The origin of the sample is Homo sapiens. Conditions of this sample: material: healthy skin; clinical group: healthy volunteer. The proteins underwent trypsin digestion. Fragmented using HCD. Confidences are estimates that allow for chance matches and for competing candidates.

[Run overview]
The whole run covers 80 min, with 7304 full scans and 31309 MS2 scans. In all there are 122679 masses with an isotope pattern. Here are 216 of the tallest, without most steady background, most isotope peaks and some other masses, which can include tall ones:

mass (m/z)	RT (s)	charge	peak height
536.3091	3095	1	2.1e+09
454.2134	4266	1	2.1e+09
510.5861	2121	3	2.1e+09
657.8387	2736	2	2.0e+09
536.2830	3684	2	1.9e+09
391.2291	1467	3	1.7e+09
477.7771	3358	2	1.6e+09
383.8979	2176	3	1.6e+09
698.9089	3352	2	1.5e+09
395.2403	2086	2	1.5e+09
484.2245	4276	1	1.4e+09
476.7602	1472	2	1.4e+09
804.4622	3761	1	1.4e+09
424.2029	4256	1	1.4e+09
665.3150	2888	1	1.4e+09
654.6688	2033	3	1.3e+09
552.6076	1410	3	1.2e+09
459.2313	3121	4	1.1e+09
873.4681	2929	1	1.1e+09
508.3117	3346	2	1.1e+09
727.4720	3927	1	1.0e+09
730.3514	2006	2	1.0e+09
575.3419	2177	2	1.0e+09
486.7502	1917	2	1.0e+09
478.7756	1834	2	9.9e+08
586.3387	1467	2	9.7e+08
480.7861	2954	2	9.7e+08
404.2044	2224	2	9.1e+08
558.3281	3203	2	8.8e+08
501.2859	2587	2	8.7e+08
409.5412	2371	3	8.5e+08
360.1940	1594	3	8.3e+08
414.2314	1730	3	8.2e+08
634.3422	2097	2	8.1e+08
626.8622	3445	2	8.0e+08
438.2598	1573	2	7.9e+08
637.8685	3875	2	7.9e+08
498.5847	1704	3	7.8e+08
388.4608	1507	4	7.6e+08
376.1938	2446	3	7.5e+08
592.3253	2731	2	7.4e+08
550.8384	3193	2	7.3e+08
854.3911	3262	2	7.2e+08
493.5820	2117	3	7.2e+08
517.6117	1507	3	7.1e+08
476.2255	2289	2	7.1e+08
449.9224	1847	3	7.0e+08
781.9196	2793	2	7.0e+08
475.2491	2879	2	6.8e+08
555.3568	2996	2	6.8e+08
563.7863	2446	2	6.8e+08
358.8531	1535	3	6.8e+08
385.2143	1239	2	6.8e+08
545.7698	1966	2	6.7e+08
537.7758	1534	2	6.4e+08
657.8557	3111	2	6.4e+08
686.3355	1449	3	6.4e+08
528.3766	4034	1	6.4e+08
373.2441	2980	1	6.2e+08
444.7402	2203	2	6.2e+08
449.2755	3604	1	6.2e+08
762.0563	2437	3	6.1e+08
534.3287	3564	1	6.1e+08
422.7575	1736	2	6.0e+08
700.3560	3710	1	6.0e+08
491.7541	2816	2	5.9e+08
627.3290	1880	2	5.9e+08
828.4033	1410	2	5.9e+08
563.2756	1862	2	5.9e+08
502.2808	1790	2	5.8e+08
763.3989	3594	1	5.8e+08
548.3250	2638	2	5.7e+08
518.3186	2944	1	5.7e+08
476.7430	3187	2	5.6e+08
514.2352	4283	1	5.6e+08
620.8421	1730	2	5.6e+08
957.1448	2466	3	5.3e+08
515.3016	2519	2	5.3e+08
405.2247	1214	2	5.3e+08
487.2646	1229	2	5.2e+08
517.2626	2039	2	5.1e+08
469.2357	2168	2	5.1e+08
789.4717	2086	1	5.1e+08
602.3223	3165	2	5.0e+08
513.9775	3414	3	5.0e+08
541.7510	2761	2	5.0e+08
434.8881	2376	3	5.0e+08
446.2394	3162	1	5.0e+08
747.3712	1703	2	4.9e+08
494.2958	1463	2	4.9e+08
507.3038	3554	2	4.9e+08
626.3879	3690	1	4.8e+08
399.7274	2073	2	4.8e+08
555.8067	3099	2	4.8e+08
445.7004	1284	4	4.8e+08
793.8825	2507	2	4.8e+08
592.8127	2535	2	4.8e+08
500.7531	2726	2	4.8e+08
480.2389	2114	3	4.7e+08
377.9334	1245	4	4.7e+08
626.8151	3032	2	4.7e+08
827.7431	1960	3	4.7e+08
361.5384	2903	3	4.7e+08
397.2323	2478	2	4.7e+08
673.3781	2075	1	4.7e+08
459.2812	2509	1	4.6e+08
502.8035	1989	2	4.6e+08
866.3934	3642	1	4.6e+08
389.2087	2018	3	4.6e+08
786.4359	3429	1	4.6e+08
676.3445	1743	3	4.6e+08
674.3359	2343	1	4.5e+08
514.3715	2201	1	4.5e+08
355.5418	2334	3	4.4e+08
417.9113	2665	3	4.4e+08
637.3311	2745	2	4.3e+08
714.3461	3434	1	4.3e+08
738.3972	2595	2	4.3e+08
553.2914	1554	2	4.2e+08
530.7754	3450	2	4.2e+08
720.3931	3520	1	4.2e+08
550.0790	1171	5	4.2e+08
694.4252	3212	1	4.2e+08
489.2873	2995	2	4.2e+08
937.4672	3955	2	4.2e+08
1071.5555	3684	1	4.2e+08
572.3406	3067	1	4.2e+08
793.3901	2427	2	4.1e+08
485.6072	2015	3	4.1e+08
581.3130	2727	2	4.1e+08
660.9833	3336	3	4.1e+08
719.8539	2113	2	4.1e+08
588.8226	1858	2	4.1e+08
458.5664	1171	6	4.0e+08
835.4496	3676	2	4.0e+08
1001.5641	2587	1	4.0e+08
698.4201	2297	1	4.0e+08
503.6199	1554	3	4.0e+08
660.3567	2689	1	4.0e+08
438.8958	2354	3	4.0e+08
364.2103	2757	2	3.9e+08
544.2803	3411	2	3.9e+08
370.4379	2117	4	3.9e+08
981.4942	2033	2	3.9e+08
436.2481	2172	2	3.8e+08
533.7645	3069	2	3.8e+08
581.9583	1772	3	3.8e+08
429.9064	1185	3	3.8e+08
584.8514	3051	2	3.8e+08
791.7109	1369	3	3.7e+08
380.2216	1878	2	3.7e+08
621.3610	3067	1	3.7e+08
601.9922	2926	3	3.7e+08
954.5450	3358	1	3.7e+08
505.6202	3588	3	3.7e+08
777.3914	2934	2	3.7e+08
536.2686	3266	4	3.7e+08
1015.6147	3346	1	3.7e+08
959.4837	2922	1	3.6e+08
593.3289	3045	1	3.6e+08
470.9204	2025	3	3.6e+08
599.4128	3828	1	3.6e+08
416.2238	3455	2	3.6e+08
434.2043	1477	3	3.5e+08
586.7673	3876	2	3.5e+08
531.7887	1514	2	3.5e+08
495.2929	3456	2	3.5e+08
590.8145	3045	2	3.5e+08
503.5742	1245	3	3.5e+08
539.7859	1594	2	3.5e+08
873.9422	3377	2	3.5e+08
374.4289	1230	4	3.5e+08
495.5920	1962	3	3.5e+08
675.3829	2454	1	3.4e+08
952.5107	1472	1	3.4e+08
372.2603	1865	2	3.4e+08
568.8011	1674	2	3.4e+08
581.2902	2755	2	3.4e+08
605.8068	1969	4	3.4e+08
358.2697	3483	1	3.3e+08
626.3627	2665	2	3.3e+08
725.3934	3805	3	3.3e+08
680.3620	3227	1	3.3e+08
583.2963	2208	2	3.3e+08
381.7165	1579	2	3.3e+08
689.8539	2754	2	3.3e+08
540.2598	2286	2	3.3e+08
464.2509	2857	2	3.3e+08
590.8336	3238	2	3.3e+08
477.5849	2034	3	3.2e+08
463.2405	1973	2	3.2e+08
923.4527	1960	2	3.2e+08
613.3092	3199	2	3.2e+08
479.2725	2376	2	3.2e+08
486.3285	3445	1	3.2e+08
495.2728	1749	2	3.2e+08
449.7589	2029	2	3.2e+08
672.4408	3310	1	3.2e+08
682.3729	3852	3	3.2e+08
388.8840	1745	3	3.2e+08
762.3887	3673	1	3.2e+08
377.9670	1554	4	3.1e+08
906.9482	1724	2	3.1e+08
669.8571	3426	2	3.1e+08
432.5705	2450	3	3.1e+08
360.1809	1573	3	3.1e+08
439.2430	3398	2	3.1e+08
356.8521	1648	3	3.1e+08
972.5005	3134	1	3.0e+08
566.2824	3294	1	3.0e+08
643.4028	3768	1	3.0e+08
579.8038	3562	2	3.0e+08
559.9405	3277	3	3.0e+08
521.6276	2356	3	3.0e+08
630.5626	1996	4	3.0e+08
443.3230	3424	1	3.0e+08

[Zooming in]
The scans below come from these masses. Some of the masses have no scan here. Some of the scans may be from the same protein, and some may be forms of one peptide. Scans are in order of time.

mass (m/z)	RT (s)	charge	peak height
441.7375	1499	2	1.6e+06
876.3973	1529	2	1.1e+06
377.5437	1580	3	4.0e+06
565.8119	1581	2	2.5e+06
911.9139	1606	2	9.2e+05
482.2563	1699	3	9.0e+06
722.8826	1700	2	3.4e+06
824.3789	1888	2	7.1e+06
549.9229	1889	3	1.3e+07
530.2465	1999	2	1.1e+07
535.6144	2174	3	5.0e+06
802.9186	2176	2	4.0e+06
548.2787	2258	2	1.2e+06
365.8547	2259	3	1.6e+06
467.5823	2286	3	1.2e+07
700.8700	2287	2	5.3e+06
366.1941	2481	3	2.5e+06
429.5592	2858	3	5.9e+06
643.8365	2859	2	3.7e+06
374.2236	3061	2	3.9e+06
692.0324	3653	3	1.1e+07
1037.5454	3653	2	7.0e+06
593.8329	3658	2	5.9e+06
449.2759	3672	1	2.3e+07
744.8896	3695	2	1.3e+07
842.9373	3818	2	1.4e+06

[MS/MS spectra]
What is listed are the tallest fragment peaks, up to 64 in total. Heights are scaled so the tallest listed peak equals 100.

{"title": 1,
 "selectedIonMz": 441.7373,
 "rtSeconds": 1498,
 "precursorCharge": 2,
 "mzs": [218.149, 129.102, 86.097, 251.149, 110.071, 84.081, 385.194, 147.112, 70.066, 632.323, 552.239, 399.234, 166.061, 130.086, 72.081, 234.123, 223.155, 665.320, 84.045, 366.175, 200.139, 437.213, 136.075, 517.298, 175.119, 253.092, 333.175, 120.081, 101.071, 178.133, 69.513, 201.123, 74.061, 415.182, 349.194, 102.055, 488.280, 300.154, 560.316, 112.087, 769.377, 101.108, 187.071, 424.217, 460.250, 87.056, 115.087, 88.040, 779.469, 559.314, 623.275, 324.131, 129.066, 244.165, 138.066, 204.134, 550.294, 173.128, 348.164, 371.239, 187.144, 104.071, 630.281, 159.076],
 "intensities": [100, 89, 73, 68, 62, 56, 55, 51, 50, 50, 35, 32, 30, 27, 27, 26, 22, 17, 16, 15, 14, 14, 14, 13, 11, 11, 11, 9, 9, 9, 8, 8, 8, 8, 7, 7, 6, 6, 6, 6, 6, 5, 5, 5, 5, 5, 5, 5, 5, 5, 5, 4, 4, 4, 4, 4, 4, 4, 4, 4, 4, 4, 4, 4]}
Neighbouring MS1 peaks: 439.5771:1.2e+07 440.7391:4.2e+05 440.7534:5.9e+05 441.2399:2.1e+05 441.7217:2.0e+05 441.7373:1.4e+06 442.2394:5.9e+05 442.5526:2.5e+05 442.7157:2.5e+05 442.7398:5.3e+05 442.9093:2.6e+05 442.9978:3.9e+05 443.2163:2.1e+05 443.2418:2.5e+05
Peak annotations:
147.112 y1
218.149 y2
333.175 y3
517.298 y5
632.323 y6
769.377 y7
385.194 y7^2
251.149 b2
366.175 b3
437.213 b4
550.294 b5
665.320 b6
129.102 y1-18
130.086 y1-17
200.139 y2-18
201.123 y2-17
348.164 b3-18
223.155 a2
159.076 int(DA-28)
187.071 int(DA)
253.092 int(HD)
300.154 int(DAL)
324.131 int(HDA)
415.182 int(DALD)
84.081 imm K-17
86.097 imm L/I
88.040 imm D
101.108 imm K
110.071 imm H
Suggested sequence: LHDALDAK (confidence 99%)
From: Fumarate hydratase, mitochondrial (FH, P07954)

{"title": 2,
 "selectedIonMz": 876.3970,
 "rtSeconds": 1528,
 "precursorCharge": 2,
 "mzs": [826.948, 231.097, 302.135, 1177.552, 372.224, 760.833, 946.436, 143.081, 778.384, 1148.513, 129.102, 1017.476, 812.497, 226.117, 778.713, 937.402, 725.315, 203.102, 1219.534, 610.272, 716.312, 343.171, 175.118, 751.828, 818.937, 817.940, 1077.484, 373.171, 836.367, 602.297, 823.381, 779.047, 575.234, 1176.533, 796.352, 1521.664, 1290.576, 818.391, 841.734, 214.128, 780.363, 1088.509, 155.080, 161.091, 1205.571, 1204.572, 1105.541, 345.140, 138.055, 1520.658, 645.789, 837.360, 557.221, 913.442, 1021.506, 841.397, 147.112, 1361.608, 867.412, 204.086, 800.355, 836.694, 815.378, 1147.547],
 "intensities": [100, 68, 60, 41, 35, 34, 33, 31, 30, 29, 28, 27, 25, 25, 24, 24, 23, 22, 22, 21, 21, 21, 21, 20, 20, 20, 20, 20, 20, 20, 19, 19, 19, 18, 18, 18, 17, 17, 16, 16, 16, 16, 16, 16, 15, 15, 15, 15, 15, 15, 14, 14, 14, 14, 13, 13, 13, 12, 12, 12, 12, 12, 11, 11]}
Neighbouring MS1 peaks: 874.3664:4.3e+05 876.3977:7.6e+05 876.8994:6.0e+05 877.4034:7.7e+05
Peak annotations:
161.091 y2
815.378 y10
1177.552 y13
231.097 b2
302.135 b3
373.171 b4
575.234 b6
937.402 b9
1176.533 b12
725.315 b15^2
1520.658 b16
760.833 b16^2
796.352 b17^2
143.081 y2-18
1361.608 y15-18
557.221 b6-18
716.312 b15-18^2
751.828 b16-18^2
203.102 a2
345.140 int(AASD)
1521.664 b16 13C
Suggested sequence: TEAASDPQHPAASEGAAAA (confidence 99%)
From: Synaptic vesicle membrane protein VAT-1 homolog (VAT1, Q99536)

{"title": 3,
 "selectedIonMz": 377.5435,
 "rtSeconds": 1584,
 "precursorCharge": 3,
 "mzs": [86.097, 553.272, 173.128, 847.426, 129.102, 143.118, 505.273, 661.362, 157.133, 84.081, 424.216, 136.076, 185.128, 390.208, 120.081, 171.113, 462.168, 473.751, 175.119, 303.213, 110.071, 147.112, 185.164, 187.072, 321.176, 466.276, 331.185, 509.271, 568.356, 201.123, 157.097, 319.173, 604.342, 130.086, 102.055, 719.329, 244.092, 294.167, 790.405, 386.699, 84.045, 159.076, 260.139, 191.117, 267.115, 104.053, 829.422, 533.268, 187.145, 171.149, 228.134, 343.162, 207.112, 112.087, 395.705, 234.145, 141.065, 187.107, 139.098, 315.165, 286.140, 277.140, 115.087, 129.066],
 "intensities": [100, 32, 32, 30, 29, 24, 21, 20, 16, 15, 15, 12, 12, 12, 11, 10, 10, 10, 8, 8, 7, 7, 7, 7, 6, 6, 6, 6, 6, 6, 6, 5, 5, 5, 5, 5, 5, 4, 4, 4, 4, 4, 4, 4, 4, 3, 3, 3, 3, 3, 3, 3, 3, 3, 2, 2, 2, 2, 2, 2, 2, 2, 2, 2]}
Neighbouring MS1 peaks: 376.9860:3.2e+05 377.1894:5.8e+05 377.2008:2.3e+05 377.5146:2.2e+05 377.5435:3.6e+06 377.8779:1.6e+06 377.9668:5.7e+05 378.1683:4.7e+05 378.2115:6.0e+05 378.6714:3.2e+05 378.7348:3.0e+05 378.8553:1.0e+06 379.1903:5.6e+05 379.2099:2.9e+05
Peak annotations:
147.112 y1
303.213 y2
505.273 y4
604.342 y5
661.362 y6
331.185 y6^2
790.405 y7
395.705 y7^2
847.426 y8
424.216 y8^2
473.751 y9^2
509.271 y10^2
185.128 b2
129.102 y1-18
130.086 y1-17
386.699 y7-18^2
829.422 y8-18
157.133 a2
143.118 int(AV-28)
157.097 int(VG)
159.076 int(GE-28)
171.113 int(AV)
187.072 int(GE)
187.107 int(VS)
228.134 int(AVG)
244.092 int(GEG)
286.140 int(VGE)
343.162 int(VGEG)
84.045 imm E-18
84.081 imm K-17
86.097 imm L/I
102.055 imm E
112.087 imm R-17
Suggested sequence: IAVGEGVSDRK (confidence 99%)
From: Synaptic vesicle membrane protein VAT-1 homolog (VAT1, Q99536)

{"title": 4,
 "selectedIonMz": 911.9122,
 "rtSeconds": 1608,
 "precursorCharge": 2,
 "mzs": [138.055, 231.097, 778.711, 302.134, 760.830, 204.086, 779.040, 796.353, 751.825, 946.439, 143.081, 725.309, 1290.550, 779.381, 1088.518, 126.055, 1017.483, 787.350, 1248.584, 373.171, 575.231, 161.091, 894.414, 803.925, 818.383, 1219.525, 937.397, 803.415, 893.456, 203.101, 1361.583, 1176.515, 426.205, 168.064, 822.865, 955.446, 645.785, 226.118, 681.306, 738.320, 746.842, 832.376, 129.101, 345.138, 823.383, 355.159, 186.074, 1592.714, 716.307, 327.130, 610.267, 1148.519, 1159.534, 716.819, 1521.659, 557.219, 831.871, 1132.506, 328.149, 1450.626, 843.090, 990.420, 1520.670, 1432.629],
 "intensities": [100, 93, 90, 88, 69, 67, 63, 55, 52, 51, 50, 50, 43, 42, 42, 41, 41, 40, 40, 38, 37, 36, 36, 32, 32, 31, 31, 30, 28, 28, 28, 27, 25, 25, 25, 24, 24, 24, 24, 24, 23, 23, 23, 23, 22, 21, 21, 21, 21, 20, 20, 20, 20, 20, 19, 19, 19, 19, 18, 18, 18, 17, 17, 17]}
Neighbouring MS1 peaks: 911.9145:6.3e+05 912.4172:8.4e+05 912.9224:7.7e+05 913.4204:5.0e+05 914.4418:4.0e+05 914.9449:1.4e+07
Relative to scan 2, this peptide measures about 71.03 Da heavier. The peaks in common include that scan's b6, b9, b12, b15^2, b16, b16^2, b17^2 and y2. Shifted by that mass: scan 2's y13 to 1248.584 (y14 here).
Peak annotations:
161.091 y2
1248.584 y14
1592.714 y18
231.097 b2
302.134 b3
373.171 b4
575.231 b6
937.397 b9
1176.515 b12
725.309 b15^2
1520.670 b16
760.830 b16^2
796.353 b17^2
831.871 b18^2
143.081 y2-18
1432.629 y16-18
716.819 y16-18^2
355.159 b4-18
557.219 b6-18
716.307 b15-18^2
751.825 b16-18^2
787.350 b17-18^2
822.865 b18-18^2
203.101 a2
345.138 int(AASD)
832.376 b18^2 13C
Suggested sequence: TEAASDPQHPAASEGAAAAA (confidence 99%)
From: Synaptic vesicle membrane protein VAT-1 homolog (VAT1, Q99536)

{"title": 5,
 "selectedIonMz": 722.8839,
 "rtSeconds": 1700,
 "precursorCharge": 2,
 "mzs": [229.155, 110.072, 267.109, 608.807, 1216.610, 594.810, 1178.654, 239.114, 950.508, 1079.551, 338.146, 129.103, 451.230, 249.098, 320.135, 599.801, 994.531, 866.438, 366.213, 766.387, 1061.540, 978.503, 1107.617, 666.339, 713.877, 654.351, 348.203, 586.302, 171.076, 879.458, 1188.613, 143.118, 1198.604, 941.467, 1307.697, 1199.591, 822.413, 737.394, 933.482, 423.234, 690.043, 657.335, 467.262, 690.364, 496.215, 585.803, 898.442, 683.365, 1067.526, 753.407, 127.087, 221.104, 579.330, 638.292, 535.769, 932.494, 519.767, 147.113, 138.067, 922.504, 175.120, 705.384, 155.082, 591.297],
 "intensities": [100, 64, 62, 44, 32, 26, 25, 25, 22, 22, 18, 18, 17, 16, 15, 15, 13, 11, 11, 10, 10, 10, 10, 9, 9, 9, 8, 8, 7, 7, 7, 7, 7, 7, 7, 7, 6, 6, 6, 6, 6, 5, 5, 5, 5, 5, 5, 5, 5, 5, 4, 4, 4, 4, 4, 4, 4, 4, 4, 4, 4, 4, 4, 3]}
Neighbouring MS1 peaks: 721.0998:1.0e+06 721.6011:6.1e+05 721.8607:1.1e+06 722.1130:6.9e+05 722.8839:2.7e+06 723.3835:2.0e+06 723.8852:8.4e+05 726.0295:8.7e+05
Peak annotations:
229.155 y2
366.213 y3
467.262 y4
737.394 y7
866.438 y8
994.531 y9
1107.617 y10
1178.654 y11
1307.697 y12
654.351 y12^2
267.109 b2
338.146 b3
451.230 b4
579.330 b5
822.413 b7
978.503 b9
1079.551 b10
1216.610 b11
608.807 b11^2
657.335 b12^2
348.203 y3-18
249.098 b2-18
320.135 b3-18
690.364 b6-18
1061.540 b10-18
1198.604 b11-18
1199.591 b11-17
599.801 b11-18^2
239.114 a2
423.234 a4
950.508 a9
1188.613 a11
713.877 p-18^2
110.072 imm H
Suggested sequence: HEALKENGVTHPI (confidence 99%)
From: Synaptic vesicle membrane protein VAT-1 homolog (VAT1, Q99536)

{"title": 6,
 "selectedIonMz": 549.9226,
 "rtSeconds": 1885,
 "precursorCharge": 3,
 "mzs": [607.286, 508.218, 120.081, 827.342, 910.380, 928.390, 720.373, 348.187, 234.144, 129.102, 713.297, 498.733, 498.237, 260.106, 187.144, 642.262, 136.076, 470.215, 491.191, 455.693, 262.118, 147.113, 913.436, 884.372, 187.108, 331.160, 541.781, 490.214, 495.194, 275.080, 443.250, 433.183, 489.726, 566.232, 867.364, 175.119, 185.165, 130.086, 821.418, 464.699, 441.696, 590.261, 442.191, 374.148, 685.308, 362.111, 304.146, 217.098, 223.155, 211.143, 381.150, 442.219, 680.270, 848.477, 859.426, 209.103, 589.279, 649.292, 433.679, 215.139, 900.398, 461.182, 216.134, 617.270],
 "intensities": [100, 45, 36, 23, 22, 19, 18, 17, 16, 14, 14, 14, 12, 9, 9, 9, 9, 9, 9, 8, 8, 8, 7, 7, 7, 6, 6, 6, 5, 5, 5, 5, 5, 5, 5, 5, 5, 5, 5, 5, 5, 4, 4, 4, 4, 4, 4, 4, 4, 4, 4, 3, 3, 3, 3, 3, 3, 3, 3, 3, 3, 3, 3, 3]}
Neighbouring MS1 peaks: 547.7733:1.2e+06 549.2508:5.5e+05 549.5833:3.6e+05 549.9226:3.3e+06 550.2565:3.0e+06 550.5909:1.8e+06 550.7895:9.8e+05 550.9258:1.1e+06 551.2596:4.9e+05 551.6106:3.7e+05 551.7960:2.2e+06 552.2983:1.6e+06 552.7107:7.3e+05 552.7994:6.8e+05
Peak annotations:
147.113 y1
234.144 y2
348.187 y3
508.218 y4
607.286 y5
304.146 y5^2
720.373 y6
821.418 y7
262.118 b2
470.215 b4
642.262 b6
713.297 b7
827.342 b8
928.390 b9
464.699 b9^2
129.102 y1-18
130.086 y1-17
216.134 y2-18
331.160 y3-17
491.191 y4-17
589.279 y5-18
590.261 y5-17
685.308 y13-17^2
910.380 b9-18
455.693 b9-18^2
442.219 a4
900.398 a9
187.144 int(TI-28)
209.103 int(AH)
215.139 int(TI)
260.106 int(VC[+57.0215])
275.080 int(C[+57.0215]N)
362.111 int(C[+57.0215]NS)
374.148 int(VC[+57.0215]N)
381.150 int(AHGD)
461.182 int(VC[+57.0215]NS)
120.081 imm F
Suggested sequence: FNAHGDANTIVC[+57.0215]NSK (confidence 99%)
From: Galectin-1 (LGALS1, P09382)

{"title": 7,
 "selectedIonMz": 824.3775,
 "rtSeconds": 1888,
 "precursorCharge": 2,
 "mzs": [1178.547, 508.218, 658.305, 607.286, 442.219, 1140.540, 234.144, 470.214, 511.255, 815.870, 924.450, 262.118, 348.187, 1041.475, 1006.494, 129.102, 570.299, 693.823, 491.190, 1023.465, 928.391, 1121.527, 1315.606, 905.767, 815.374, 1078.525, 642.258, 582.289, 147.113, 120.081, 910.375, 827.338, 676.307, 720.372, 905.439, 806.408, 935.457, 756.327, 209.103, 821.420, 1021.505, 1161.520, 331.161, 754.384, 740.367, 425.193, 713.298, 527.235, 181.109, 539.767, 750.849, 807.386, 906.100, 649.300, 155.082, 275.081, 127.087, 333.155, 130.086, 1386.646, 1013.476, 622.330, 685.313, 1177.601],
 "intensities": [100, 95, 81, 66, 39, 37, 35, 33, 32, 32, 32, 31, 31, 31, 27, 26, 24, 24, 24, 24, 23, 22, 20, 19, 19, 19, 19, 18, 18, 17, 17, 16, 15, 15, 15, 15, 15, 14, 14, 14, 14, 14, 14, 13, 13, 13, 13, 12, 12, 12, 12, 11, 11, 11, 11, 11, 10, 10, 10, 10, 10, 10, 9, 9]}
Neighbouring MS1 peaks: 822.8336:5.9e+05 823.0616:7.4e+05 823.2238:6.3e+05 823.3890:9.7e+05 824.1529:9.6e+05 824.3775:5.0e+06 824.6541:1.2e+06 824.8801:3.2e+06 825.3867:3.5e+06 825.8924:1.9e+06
The same neutral mass as scan 6, in a different charge state and at about the same time. The peaks in common include scan 6's b9, y1, y2, y3, y4, y5, y6 and y7.
Peak annotations:
147.113 y1
234.144 y2
348.187 y3
508.218 y4
607.286 y5
720.372 y6
821.420 y7
935.457 y8
1006.494 y9
1121.527 y10
1178.547 y11
1315.606 y12
658.305 y12^2
1386.646 y13
693.823 y13^2
750.849 y14^2
262.118 b2
333.155 b3
470.214 b4
527.235 b5
642.258 b6
713.298 b7
827.338 b8
928.391 b9
1041.475 b10
1140.540 b11
129.102 y1-18
130.086 y1-17
331.161 y3-17
491.190 y4-17
1161.520 y11-17
649.300 y12-18^2
685.313 y13-17^2
910.375 b9-18
1023.465 b10-18
442.219 a4
1013.476 a10
815.374 p-18^2
815.870 p-17^2
181.109 int(AH-28)
209.103 int(AH)
275.081 int(C[+57.0215]N)
120.081 imm F
Suggested sequence: FNAHGDANTIVC[+57.0215]NSK (confidence 99%)
From: Galectin-1 (LGALS1, P09382)

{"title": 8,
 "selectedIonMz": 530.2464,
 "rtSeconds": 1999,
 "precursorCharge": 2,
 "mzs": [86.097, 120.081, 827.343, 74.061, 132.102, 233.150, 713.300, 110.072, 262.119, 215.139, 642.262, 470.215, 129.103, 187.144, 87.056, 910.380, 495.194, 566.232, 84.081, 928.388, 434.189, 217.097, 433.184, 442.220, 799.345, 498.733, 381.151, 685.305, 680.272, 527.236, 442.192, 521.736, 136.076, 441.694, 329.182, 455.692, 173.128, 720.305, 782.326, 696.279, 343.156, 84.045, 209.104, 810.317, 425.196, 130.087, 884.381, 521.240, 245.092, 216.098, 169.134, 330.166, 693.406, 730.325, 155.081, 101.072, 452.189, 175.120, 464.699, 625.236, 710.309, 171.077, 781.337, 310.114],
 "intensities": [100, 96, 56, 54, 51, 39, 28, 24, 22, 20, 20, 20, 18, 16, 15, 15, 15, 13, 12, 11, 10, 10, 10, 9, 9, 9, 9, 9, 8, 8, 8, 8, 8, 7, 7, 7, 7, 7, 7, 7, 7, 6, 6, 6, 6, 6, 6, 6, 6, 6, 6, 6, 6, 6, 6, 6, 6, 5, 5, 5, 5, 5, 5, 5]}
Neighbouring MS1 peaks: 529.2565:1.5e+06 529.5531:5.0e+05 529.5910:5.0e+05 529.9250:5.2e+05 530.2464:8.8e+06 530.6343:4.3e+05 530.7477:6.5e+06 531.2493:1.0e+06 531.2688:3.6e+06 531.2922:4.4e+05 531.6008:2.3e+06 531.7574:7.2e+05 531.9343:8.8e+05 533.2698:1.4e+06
Against scan 7, the neutral mass is about 588.26 Da lighter. The peaks in common include scan 7's b2, b4, b5, b6, b7, b8 and b9.
Peak annotations:
132.102 y1
233.150 y2
262.119 b2
470.215 b4
527.236 b5
642.262 b6
713.300 b7
827.343 b8
928.388 b9
464.699 b9^2
215.139 y2-18
329.182 y3-18
330.166 y3-17
710.309 y7-17
245.092 b2-17
625.236 b6-17
696.279 b7-17
810.317 b8-17
910.380 b9-18
455.692 b9-18^2
442.220 a4
685.305 a7
799.345 a8
521.240 p-18^2
521.736 p-17^2
209.104 int(AH)
216.098 int(NT)
310.114 int(HGD)
381.151 int(AHGD)
74.061 imm T
86.097 imm L/I
87.056 imm N
110.072 imm H
120.081 imm F
Suggested sequence: FNAHGDANTI (confidence 99%)
From: Galectin-1 (LGALS1, P09382)

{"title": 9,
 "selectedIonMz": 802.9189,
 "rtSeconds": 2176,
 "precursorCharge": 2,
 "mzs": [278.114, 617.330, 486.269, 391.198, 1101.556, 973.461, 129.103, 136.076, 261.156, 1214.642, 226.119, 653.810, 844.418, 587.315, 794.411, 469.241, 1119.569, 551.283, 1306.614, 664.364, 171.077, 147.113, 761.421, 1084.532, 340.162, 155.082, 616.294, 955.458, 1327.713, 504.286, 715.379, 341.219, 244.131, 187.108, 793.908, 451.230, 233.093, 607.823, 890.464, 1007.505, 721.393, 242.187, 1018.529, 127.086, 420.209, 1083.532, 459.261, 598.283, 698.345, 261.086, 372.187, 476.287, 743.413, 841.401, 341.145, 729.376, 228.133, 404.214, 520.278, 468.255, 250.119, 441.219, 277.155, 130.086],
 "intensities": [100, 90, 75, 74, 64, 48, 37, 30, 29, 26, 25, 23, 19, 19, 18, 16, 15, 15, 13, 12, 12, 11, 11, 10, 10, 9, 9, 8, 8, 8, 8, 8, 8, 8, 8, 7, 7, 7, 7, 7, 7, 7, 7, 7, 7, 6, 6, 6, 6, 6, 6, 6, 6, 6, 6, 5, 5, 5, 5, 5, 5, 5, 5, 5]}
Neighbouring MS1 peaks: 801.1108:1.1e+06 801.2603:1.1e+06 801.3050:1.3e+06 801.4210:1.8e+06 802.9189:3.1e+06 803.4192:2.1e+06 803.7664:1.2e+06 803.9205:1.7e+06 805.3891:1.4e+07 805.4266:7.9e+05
Peak annotations:
147.113 y1
261.156 y2
486.269 y4
587.315 y5
715.379 y6
844.418 y7
973.461 y8
1101.556 y9
551.283 y9^2
1214.642 y10
607.823 y10^2
1327.713 y11
664.364 y11^2
721.393 y12^2
278.114 b2
391.198 b3
504.286 b4
761.421 b6
890.464 b7
1018.529 b8
1119.569 b9
129.103 y1-18
130.086 y1-17
244.131 y2-17
372.187 y3-17
468.255 y4-18
469.241 y4-17
698.345 y6-17
955.458 y8-18
1084.532 y9-17
261.086 b2-17
743.413 b6-18
250.119 a2
476.287 a4
793.908 p-18^2
794.411 p-17^2
226.119 int(PQ)
228.133 int(NL)
242.187 int(LK)
340.162 int(PQN)
341.219 int(NLL)
136.076 imm Y
Suggested sequence: YNLLKEEQTPQNK (confidence 99%)
From: L-lactate dehydrogenase A chain (LDHA, P00338)

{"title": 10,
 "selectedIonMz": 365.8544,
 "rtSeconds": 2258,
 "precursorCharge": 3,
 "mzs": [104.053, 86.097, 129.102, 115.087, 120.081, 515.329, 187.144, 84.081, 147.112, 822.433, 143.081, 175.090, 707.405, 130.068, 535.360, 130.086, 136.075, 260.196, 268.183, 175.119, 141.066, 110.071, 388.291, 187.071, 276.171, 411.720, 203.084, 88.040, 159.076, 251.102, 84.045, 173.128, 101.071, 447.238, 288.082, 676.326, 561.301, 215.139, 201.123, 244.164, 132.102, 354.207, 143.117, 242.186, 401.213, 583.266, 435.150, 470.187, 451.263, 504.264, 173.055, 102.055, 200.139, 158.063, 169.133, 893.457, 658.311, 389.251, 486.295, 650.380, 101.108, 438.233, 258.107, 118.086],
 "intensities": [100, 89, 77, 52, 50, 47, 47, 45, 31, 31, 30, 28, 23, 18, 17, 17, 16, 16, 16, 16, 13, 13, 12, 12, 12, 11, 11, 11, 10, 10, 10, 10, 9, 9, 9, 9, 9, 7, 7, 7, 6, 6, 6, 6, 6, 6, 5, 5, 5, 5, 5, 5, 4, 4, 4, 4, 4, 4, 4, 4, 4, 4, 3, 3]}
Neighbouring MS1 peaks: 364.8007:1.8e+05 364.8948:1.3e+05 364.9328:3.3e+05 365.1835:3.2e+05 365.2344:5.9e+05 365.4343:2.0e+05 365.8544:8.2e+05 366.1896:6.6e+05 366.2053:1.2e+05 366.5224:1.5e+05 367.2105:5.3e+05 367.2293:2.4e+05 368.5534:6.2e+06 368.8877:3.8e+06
Peak annotations:
147.112 y1
260.196 y2
388.291 y3
535.360 y4
268.183 y4^2
650.380 y5
707.405 y6
354.207 y6^2
822.433 y7
411.720 y7^2
447.238 y8^2
203.084 b2
129.102 y1-18
130.086 y1-17
242.186 y2-18
438.233 y8-18^2
175.090 a2
115.087 int(AA-28)
143.081 int(AA)
159.076 int(AD-28)
173.055 int(DG)
187.071 int(AD)
258.107 int(AAD)
276.171 int(FK)
288.082 int(DGD)
389.251 int(FKI)
435.150 int(DGDF)
84.081 imm K-17
86.097 imm L/I
88.040 imm D
101.108 imm K
104.053 imm M
120.081 imm F
Suggested sequence: MAADGDFKIK (confidence 99%)
From: Galectin-1 (LGALS1, P09382)

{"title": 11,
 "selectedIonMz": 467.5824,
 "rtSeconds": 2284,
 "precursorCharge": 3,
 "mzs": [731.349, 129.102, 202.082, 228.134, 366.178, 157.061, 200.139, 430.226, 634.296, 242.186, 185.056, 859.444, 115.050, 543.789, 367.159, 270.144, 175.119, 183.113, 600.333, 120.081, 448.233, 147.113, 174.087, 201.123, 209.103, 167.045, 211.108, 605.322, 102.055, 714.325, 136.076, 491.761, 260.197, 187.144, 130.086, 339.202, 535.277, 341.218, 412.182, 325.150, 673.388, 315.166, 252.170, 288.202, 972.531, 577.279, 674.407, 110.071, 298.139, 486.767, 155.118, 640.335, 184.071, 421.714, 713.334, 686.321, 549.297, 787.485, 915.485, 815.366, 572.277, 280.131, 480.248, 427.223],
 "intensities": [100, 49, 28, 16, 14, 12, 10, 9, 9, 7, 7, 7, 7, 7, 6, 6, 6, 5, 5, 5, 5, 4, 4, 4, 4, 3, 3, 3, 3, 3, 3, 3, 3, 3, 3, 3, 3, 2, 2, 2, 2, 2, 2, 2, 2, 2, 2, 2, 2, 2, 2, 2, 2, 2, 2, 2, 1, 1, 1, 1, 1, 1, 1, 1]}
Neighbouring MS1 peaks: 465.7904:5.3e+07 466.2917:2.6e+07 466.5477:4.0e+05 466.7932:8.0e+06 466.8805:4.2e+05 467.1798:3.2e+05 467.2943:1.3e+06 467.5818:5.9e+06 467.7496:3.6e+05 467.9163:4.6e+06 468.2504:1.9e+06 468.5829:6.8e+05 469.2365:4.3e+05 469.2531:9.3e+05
Peak annotations:
175.119 y1
288.202 y2
448.233 y3
577.279 y4
634.296 y5
731.349 y6
366.178 y6^2
859.444 y7
430.226 y7^2
972.531 y8
486.767 y8^2
543.789 y9^2
600.333 y10^2
202.082 b2
315.166 b3
713.334 y6-18
714.325 y6-17
421.714 y7-17^2
535.277 y9-17^2
184.071 b2-18
185.056 b2-17
298.139 b3-17
412.182 b4-17
174.087 a2
200.139 int(NL-28)
228.134 int(NL)
242.186 int(LK)
341.218 int(LNL)
102.055 imm E
Suggested sequence: SNLNLKPGEC[+57.0215]LR (confidence 99%)
From: Galectin-1 (LGALS1, P09382)

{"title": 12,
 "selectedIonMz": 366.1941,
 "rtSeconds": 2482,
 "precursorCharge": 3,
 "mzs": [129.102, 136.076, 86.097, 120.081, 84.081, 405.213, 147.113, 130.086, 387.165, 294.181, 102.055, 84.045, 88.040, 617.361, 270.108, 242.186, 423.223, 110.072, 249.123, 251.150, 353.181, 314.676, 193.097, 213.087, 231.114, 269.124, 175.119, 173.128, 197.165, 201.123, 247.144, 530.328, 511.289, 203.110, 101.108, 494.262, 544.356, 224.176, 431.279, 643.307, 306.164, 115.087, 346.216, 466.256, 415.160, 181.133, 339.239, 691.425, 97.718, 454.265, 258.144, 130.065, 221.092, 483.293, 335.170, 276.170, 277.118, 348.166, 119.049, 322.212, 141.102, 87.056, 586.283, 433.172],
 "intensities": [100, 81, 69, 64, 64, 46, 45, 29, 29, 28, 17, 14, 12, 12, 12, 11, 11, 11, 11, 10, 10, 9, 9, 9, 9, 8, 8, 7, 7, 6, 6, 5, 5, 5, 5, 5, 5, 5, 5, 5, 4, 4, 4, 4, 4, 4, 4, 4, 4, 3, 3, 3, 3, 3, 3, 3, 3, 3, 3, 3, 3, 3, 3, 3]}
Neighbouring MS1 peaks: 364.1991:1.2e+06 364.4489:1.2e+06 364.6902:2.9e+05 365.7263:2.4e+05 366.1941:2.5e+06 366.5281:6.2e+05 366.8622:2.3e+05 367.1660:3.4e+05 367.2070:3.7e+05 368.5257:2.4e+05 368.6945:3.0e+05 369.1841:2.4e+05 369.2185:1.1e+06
Peak annotations:
147.113 y1
294.181 y2
423.223 y3
586.283 y4
643.307 y5
242.186 b2
339.239 b3
454.265 b4
511.289 b5
129.102 y1-18
130.086 y1-17
276.170 y2-18
405.213 y3-18
203.110 y3-18^2
224.176 b2-18
322.212 b3-17
494.262 b5-17
247.144 b5-18^2
101.108 a1
483.293 a5
193.097 int(GY-28)
213.087 int(PD)
221.092 int(GY)
249.123 int(EF-28)
270.108 int(PDG)
277.118 int(EF)
433.172 int(PDGY)
84.045 imm E-18
84.081 imm K-17
86.097 imm L/I
88.040 imm D
102.055 imm E
120.081 imm F
136.076 imm Y
Suggested sequence: KLPDGYEFK (confidence 99%)
From: Galectin-1 (LGALS1, P09382)

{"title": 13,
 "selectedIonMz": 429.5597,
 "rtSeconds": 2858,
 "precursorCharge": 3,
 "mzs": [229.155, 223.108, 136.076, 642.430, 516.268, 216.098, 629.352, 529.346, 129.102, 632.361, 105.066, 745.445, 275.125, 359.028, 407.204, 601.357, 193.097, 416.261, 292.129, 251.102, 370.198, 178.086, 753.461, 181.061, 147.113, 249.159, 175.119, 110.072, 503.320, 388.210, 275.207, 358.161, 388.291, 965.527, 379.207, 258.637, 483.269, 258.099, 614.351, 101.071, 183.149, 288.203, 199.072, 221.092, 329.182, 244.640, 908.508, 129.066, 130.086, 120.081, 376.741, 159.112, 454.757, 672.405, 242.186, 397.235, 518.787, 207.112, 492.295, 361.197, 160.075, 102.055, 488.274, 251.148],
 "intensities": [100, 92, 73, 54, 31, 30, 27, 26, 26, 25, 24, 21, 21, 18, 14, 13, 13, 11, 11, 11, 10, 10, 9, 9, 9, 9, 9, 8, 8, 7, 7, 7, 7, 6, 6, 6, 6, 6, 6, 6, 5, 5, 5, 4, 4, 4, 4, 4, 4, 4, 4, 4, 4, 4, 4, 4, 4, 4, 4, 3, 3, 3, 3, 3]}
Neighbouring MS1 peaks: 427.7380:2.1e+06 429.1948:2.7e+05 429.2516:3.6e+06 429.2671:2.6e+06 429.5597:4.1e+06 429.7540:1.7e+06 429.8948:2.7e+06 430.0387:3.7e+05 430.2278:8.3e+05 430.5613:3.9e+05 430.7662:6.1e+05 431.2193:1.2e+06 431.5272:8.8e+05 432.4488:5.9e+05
Peak annotations:
147.113 y1
275.207 y2
388.291 y3
503.320 y4
632.361 y5
745.445 y6
908.508 y7
454.757 y7^2
965.527 y8
483.269 y8^2
518.787 y9^2
251.102 b2
129.102 y1-18
130.086 y1-17
614.351 y5-18
223.108 a2
292.129 int(YAG)
358.161 int(IED)
102.055 imm E
136.076 imm Y
Suggested sequence: SYAGYIEDLKK (confidence 99%)
From: Sodium/potassium-transporting ATPase subunit beta-3 (ATP1B3, P54709)

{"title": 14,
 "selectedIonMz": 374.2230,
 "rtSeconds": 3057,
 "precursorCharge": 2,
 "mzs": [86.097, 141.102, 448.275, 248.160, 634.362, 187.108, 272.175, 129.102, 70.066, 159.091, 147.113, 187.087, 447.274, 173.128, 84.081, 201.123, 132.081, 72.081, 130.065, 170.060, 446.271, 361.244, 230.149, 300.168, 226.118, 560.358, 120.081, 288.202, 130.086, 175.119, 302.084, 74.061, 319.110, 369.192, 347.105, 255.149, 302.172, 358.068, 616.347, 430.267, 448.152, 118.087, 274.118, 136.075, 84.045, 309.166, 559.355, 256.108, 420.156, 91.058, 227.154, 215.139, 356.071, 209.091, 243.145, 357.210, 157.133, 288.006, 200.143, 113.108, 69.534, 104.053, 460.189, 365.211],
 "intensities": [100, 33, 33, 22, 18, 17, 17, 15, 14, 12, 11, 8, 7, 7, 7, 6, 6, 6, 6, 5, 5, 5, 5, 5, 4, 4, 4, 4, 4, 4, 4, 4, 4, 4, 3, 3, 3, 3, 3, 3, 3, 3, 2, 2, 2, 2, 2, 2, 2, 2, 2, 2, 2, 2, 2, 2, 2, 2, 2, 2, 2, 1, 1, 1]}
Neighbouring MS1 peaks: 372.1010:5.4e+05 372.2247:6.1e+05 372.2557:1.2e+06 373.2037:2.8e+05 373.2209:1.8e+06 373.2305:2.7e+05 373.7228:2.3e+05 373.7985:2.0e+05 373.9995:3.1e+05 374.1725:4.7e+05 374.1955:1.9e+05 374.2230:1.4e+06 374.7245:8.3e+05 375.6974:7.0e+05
Peak annotations:
147.113 y1
361.244 y3
448.275 y4
243.145 b2
300.168 b3
129.102 y1-18
130.086 y1-17
430.267 y4-18
226.118 b2-17
302.172 int(STL)
74.061 imm T
84.081 imm K-17
86.097 imm L/I
Suggested sequence: KNGSTLK (confidence 75%) / KNGSLTK (confidence 5%) / another sequence or form (confidence 20%)
The peaks leave doubt about the order of one residue pair.
From: Fumarate hydratase, mitochondrial (FH, P07954), if the peptide is right

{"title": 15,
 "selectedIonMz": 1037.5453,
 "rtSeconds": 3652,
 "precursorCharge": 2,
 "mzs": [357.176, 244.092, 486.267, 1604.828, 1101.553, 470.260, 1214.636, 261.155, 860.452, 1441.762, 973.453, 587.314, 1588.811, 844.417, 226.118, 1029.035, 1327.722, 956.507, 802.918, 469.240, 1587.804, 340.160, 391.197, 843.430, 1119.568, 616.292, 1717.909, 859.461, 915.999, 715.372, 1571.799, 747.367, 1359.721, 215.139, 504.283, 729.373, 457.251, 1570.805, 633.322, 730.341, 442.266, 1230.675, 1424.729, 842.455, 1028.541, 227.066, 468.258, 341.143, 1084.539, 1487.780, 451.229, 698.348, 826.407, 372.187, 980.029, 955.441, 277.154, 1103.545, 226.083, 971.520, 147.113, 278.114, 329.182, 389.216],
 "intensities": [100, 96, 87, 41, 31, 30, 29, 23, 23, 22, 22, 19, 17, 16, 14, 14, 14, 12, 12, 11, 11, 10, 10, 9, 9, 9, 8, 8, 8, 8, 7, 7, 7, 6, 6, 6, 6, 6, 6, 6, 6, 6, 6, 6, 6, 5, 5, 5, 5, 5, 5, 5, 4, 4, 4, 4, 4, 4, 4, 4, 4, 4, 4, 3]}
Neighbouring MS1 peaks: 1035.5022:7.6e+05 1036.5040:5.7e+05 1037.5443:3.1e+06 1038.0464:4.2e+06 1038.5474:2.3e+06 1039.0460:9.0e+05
Compared with scan 9, the neutral mass is about 469.25 Da heavier. The peaks in common include that scan's y4, y5, y6, y7, y8, y9, y10 and y11. Shifted by that mass: scan 9's b2 to 747.367 (b6 here), b3 to 860.452 (b7 here), b6 to 1230.675 (b10 here), b7 to 1359.721 (b11 here), b8 to 1487.780 (b12 here).
Peak annotations:
147.113 y1
261.155 y2
389.216 y3
486.267 y4
587.314 y5
715.372 y6
844.417 y7
973.453 y8
1101.553 y9
1214.636 y10
1327.722 y11
1441.762 y12
1604.828 y13
802.918 y13^2
1717.909 y14
859.461 y14^2
915.999 y15^2
980.029 y16^2
244.092 b2
357.176 b3
470.260 b4
633.322 b5
747.367 b6
860.452 b7
1230.675 b10
1359.721 b11
1487.780 b12
1588.811 b13
372.187 y3-17
468.258 y4-18
469.240 y4-17
698.348 y6-17
826.407 y7-18
955.441 y8-18
1424.729 y12-17
1587.804 y13-17
971.520 y16-17^2
226.083 b2-18
227.066 b2-17
616.292 b5-17
730.341 b6-17
956.507 b8-17
1570.805 b13-18
1571.799 b13-17
329.182 a3
442.266 a4
1028.541 p-18^2
1029.035 p-17^2
226.118 int(PQ)
277.154 int(IY)
278.114 int(YN)
340.160 int(PQN)
391.197 int(IYN)
504.283 int(LIYN)
Suggested sequence: DQLIYNLLKEEQTPQNK (confidence 99%)
From: L-lactate dehydrogenase A chain (LDHA, P00338)

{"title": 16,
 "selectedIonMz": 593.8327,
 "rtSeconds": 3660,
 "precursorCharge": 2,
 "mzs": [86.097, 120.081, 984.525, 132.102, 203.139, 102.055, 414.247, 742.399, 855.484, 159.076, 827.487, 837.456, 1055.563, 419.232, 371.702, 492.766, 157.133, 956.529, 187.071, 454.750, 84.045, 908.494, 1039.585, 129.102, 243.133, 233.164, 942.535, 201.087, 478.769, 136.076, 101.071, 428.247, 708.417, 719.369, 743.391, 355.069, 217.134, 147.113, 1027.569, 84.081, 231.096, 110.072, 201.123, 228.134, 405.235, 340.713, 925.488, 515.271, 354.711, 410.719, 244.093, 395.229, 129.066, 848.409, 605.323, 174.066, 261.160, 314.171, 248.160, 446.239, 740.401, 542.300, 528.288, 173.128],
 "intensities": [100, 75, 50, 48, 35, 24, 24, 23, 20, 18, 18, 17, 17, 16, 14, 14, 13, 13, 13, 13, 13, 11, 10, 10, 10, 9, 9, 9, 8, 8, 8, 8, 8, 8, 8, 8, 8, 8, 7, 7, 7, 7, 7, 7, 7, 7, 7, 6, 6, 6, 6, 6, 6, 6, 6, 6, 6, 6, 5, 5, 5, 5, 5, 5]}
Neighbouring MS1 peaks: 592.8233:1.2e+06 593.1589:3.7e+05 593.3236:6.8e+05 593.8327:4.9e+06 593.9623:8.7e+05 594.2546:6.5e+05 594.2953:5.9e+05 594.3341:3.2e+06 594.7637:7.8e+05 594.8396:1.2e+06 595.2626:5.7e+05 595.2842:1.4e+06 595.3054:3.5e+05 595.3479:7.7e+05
Peak annotations:
132.102 y1
203.139 y2
942.535 y8
1039.585 y9
515.271 b4
742.399 b6
371.702 b6^2
855.484 b7
428.247 b7^2
984.525 b8
492.766 b8^2
1055.563 b9
528.288 b9^2
314.171 y3-18
217.134 a2
827.487 a7
956.529 a8
1027.569 a9
201.087 int(EA)
228.134 int(LN)
243.133 int(LE)
708.417 int(PNRLNL)
84.045 imm E-18
86.097 imm L/I
102.055 imm E
120.081 imm F
Suggested sequence: FPNRLNLEAI (confidence 99%)
From: Galectin-1 (LGALS1, P09382)

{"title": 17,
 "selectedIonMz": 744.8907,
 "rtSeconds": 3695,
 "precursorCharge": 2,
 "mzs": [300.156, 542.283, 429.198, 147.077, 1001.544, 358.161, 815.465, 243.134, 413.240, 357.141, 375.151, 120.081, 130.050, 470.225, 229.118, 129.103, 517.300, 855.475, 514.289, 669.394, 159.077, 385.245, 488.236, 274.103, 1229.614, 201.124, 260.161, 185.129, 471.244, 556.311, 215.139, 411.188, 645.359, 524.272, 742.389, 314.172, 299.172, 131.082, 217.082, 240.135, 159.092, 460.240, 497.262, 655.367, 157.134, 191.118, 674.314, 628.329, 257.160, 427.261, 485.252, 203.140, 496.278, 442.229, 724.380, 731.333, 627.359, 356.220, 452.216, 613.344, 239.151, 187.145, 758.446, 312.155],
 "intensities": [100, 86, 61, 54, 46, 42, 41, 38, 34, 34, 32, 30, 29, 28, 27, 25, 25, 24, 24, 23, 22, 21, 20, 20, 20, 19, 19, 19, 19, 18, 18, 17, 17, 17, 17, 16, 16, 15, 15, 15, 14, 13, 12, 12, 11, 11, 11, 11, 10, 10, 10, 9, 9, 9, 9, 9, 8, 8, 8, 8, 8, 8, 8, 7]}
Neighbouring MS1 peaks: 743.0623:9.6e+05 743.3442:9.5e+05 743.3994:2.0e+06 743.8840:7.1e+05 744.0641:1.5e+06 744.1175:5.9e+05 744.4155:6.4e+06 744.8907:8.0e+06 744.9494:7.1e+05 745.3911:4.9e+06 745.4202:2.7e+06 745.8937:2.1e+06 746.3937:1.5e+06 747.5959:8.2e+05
Peak annotations:
147.077 y1
260.161 y2
517.300 y4
645.359 y5
758.446 y6
815.465 y7
1001.544 y8
159.077 b2
274.103 b3
375.151 b4
488.236 b5
674.314 b6
731.333 b7
1229.614 b11
130.050 y1-17
243.134 y2-17
628.329 y5-17
357.141 b4-18
470.225 b5-18
542.283 b10-17^2
131.082 a2
460.240 a5
187.145 int(TL-28)
215.139 int(TL)
217.082 int(DT)
257.160 int(QK)
299.172 int(GIQ)
485.252 int(WGIQ)
159.092 imm W
Suggested sequence: SADTLWGIQKELQ (confidence 99%)
From: L-lactate dehydrogenase A chain (LDHA, P00338)

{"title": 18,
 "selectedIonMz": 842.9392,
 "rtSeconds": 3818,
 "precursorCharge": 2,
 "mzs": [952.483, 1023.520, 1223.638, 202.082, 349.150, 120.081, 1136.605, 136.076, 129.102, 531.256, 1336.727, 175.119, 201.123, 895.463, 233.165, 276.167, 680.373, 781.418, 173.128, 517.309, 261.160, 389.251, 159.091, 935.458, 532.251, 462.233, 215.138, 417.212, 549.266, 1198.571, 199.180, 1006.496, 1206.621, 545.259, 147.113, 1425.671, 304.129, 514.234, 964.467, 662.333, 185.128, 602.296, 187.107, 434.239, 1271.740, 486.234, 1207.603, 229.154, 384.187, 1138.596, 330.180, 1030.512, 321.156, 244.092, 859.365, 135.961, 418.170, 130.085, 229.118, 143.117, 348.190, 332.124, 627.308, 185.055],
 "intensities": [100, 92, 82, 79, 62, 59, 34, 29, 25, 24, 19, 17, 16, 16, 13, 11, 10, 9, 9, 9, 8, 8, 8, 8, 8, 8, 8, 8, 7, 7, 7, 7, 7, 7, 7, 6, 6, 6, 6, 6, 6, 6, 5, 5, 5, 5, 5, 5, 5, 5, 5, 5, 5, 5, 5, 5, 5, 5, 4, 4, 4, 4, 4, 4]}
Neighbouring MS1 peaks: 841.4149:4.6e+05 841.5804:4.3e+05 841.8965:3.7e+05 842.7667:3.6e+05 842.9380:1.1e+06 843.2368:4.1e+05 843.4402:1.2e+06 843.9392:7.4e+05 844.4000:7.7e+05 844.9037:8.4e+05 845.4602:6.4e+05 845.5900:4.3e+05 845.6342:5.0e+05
Peak annotations:
175.119 y1
276.167 y2
389.251 y3
517.309 y4
680.373 y5
781.418 y6
895.463 y7
952.483 y8
1023.520 y9
1136.605 y10
1223.638 y11
1336.727 y12
202.082 b2
349.150 b3
462.233 b4
549.266 b5
935.458 y8-17
1006.496 y9-17
1206.621 y11-17
185.055 b2-17
332.124 b3-17
531.256 b5-18
321.156 a3
434.239 a4
173.128 int(LS-28)
185.128 int(LA)
201.123 int(LS)
215.138 int(LT)
233.165 int(FL-28)
261.160 int(FL)
330.180 int(FLS-18)
348.190 int(FLS)
120.081 imm F
136.076 imm Y
Suggested sequence: SNFLSLAGNTYQLTR (confidence 99%)
From: Apolipoprotein L1 (APOL1, O14791)

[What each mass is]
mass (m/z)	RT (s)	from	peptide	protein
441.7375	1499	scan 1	LHDALDAK	FH
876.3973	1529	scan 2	TEAASDPQHPAASEGAAAA	VAT1
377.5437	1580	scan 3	IAVGEGVSDRK	VAT1
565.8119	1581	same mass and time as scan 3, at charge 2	IAVGEGVSDRK	VAT1
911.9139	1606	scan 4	TEAASDPQHPAASEGAAAAA	VAT1
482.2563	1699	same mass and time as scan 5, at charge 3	HEALKENGVTHPI	VAT1
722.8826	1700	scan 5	HEALKENGVTHPI	VAT1
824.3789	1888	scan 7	FNAHGDANTIVC[+57.0215]NSK	LGALS1
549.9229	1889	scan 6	FNAHGDANTIVC[+57.0215]NSK	LGALS1
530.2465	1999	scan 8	FNAHGDANTI	LGALS1
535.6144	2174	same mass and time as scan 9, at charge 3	YNLLKEEQTPQNK	LDHA
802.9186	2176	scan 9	YNLLKEEQTPQNK	LDHA
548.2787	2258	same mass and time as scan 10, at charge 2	MAADGDFKIK	LGALS1
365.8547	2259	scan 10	MAADGDFKIK	LGALS1
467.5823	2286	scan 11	SNLNLKPGEC[+57.0215]LR	LGALS1
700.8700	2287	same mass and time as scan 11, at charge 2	SNLNLKPGEC[+57.0215]LR	LGALS1
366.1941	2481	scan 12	KLPDGYEFK	LGALS1
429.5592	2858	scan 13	SYAGYIEDLKK	ATP1B3
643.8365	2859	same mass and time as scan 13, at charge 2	SYAGYIEDLKK	ATP1B3
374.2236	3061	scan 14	KNGSTLK (uncertain)	FH, if the peptide is right
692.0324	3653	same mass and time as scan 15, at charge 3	DQLIYNLLKEEQTPQNK	LDHA
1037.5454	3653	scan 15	DQLIYNLLKEEQTPQNK	LDHA
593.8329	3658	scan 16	FPNRLNLEAI	LGALS1
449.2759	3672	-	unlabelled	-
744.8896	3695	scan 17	SADTLWGIQKELQ	LDHA
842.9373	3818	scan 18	SNFLSLAGNTYQLTR	APOL1

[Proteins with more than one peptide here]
- Scans 2, 3, 4 and 5: 4 peptides of Synaptic vesicle membrane protein VAT-1 homolog (VAT1, Q99536). These scans cover residues 23-42, 119-129 and 226-238 of its 393 residues.
- Scans 6, 7, 8, 10, 11, 12 and 16: 6 peptides of Galectin-1 (LGALS1, P09382). These scans cover residues 8-19, 50-64, 100-118 and 121-130 of its 135 residues.
- Scans 9, 15 and 17: 3 peptides of L-lactate dehydrogenase A chain (LDHA, P00338). These scans cover residues 6-22 and 319-331 of its 332 residues.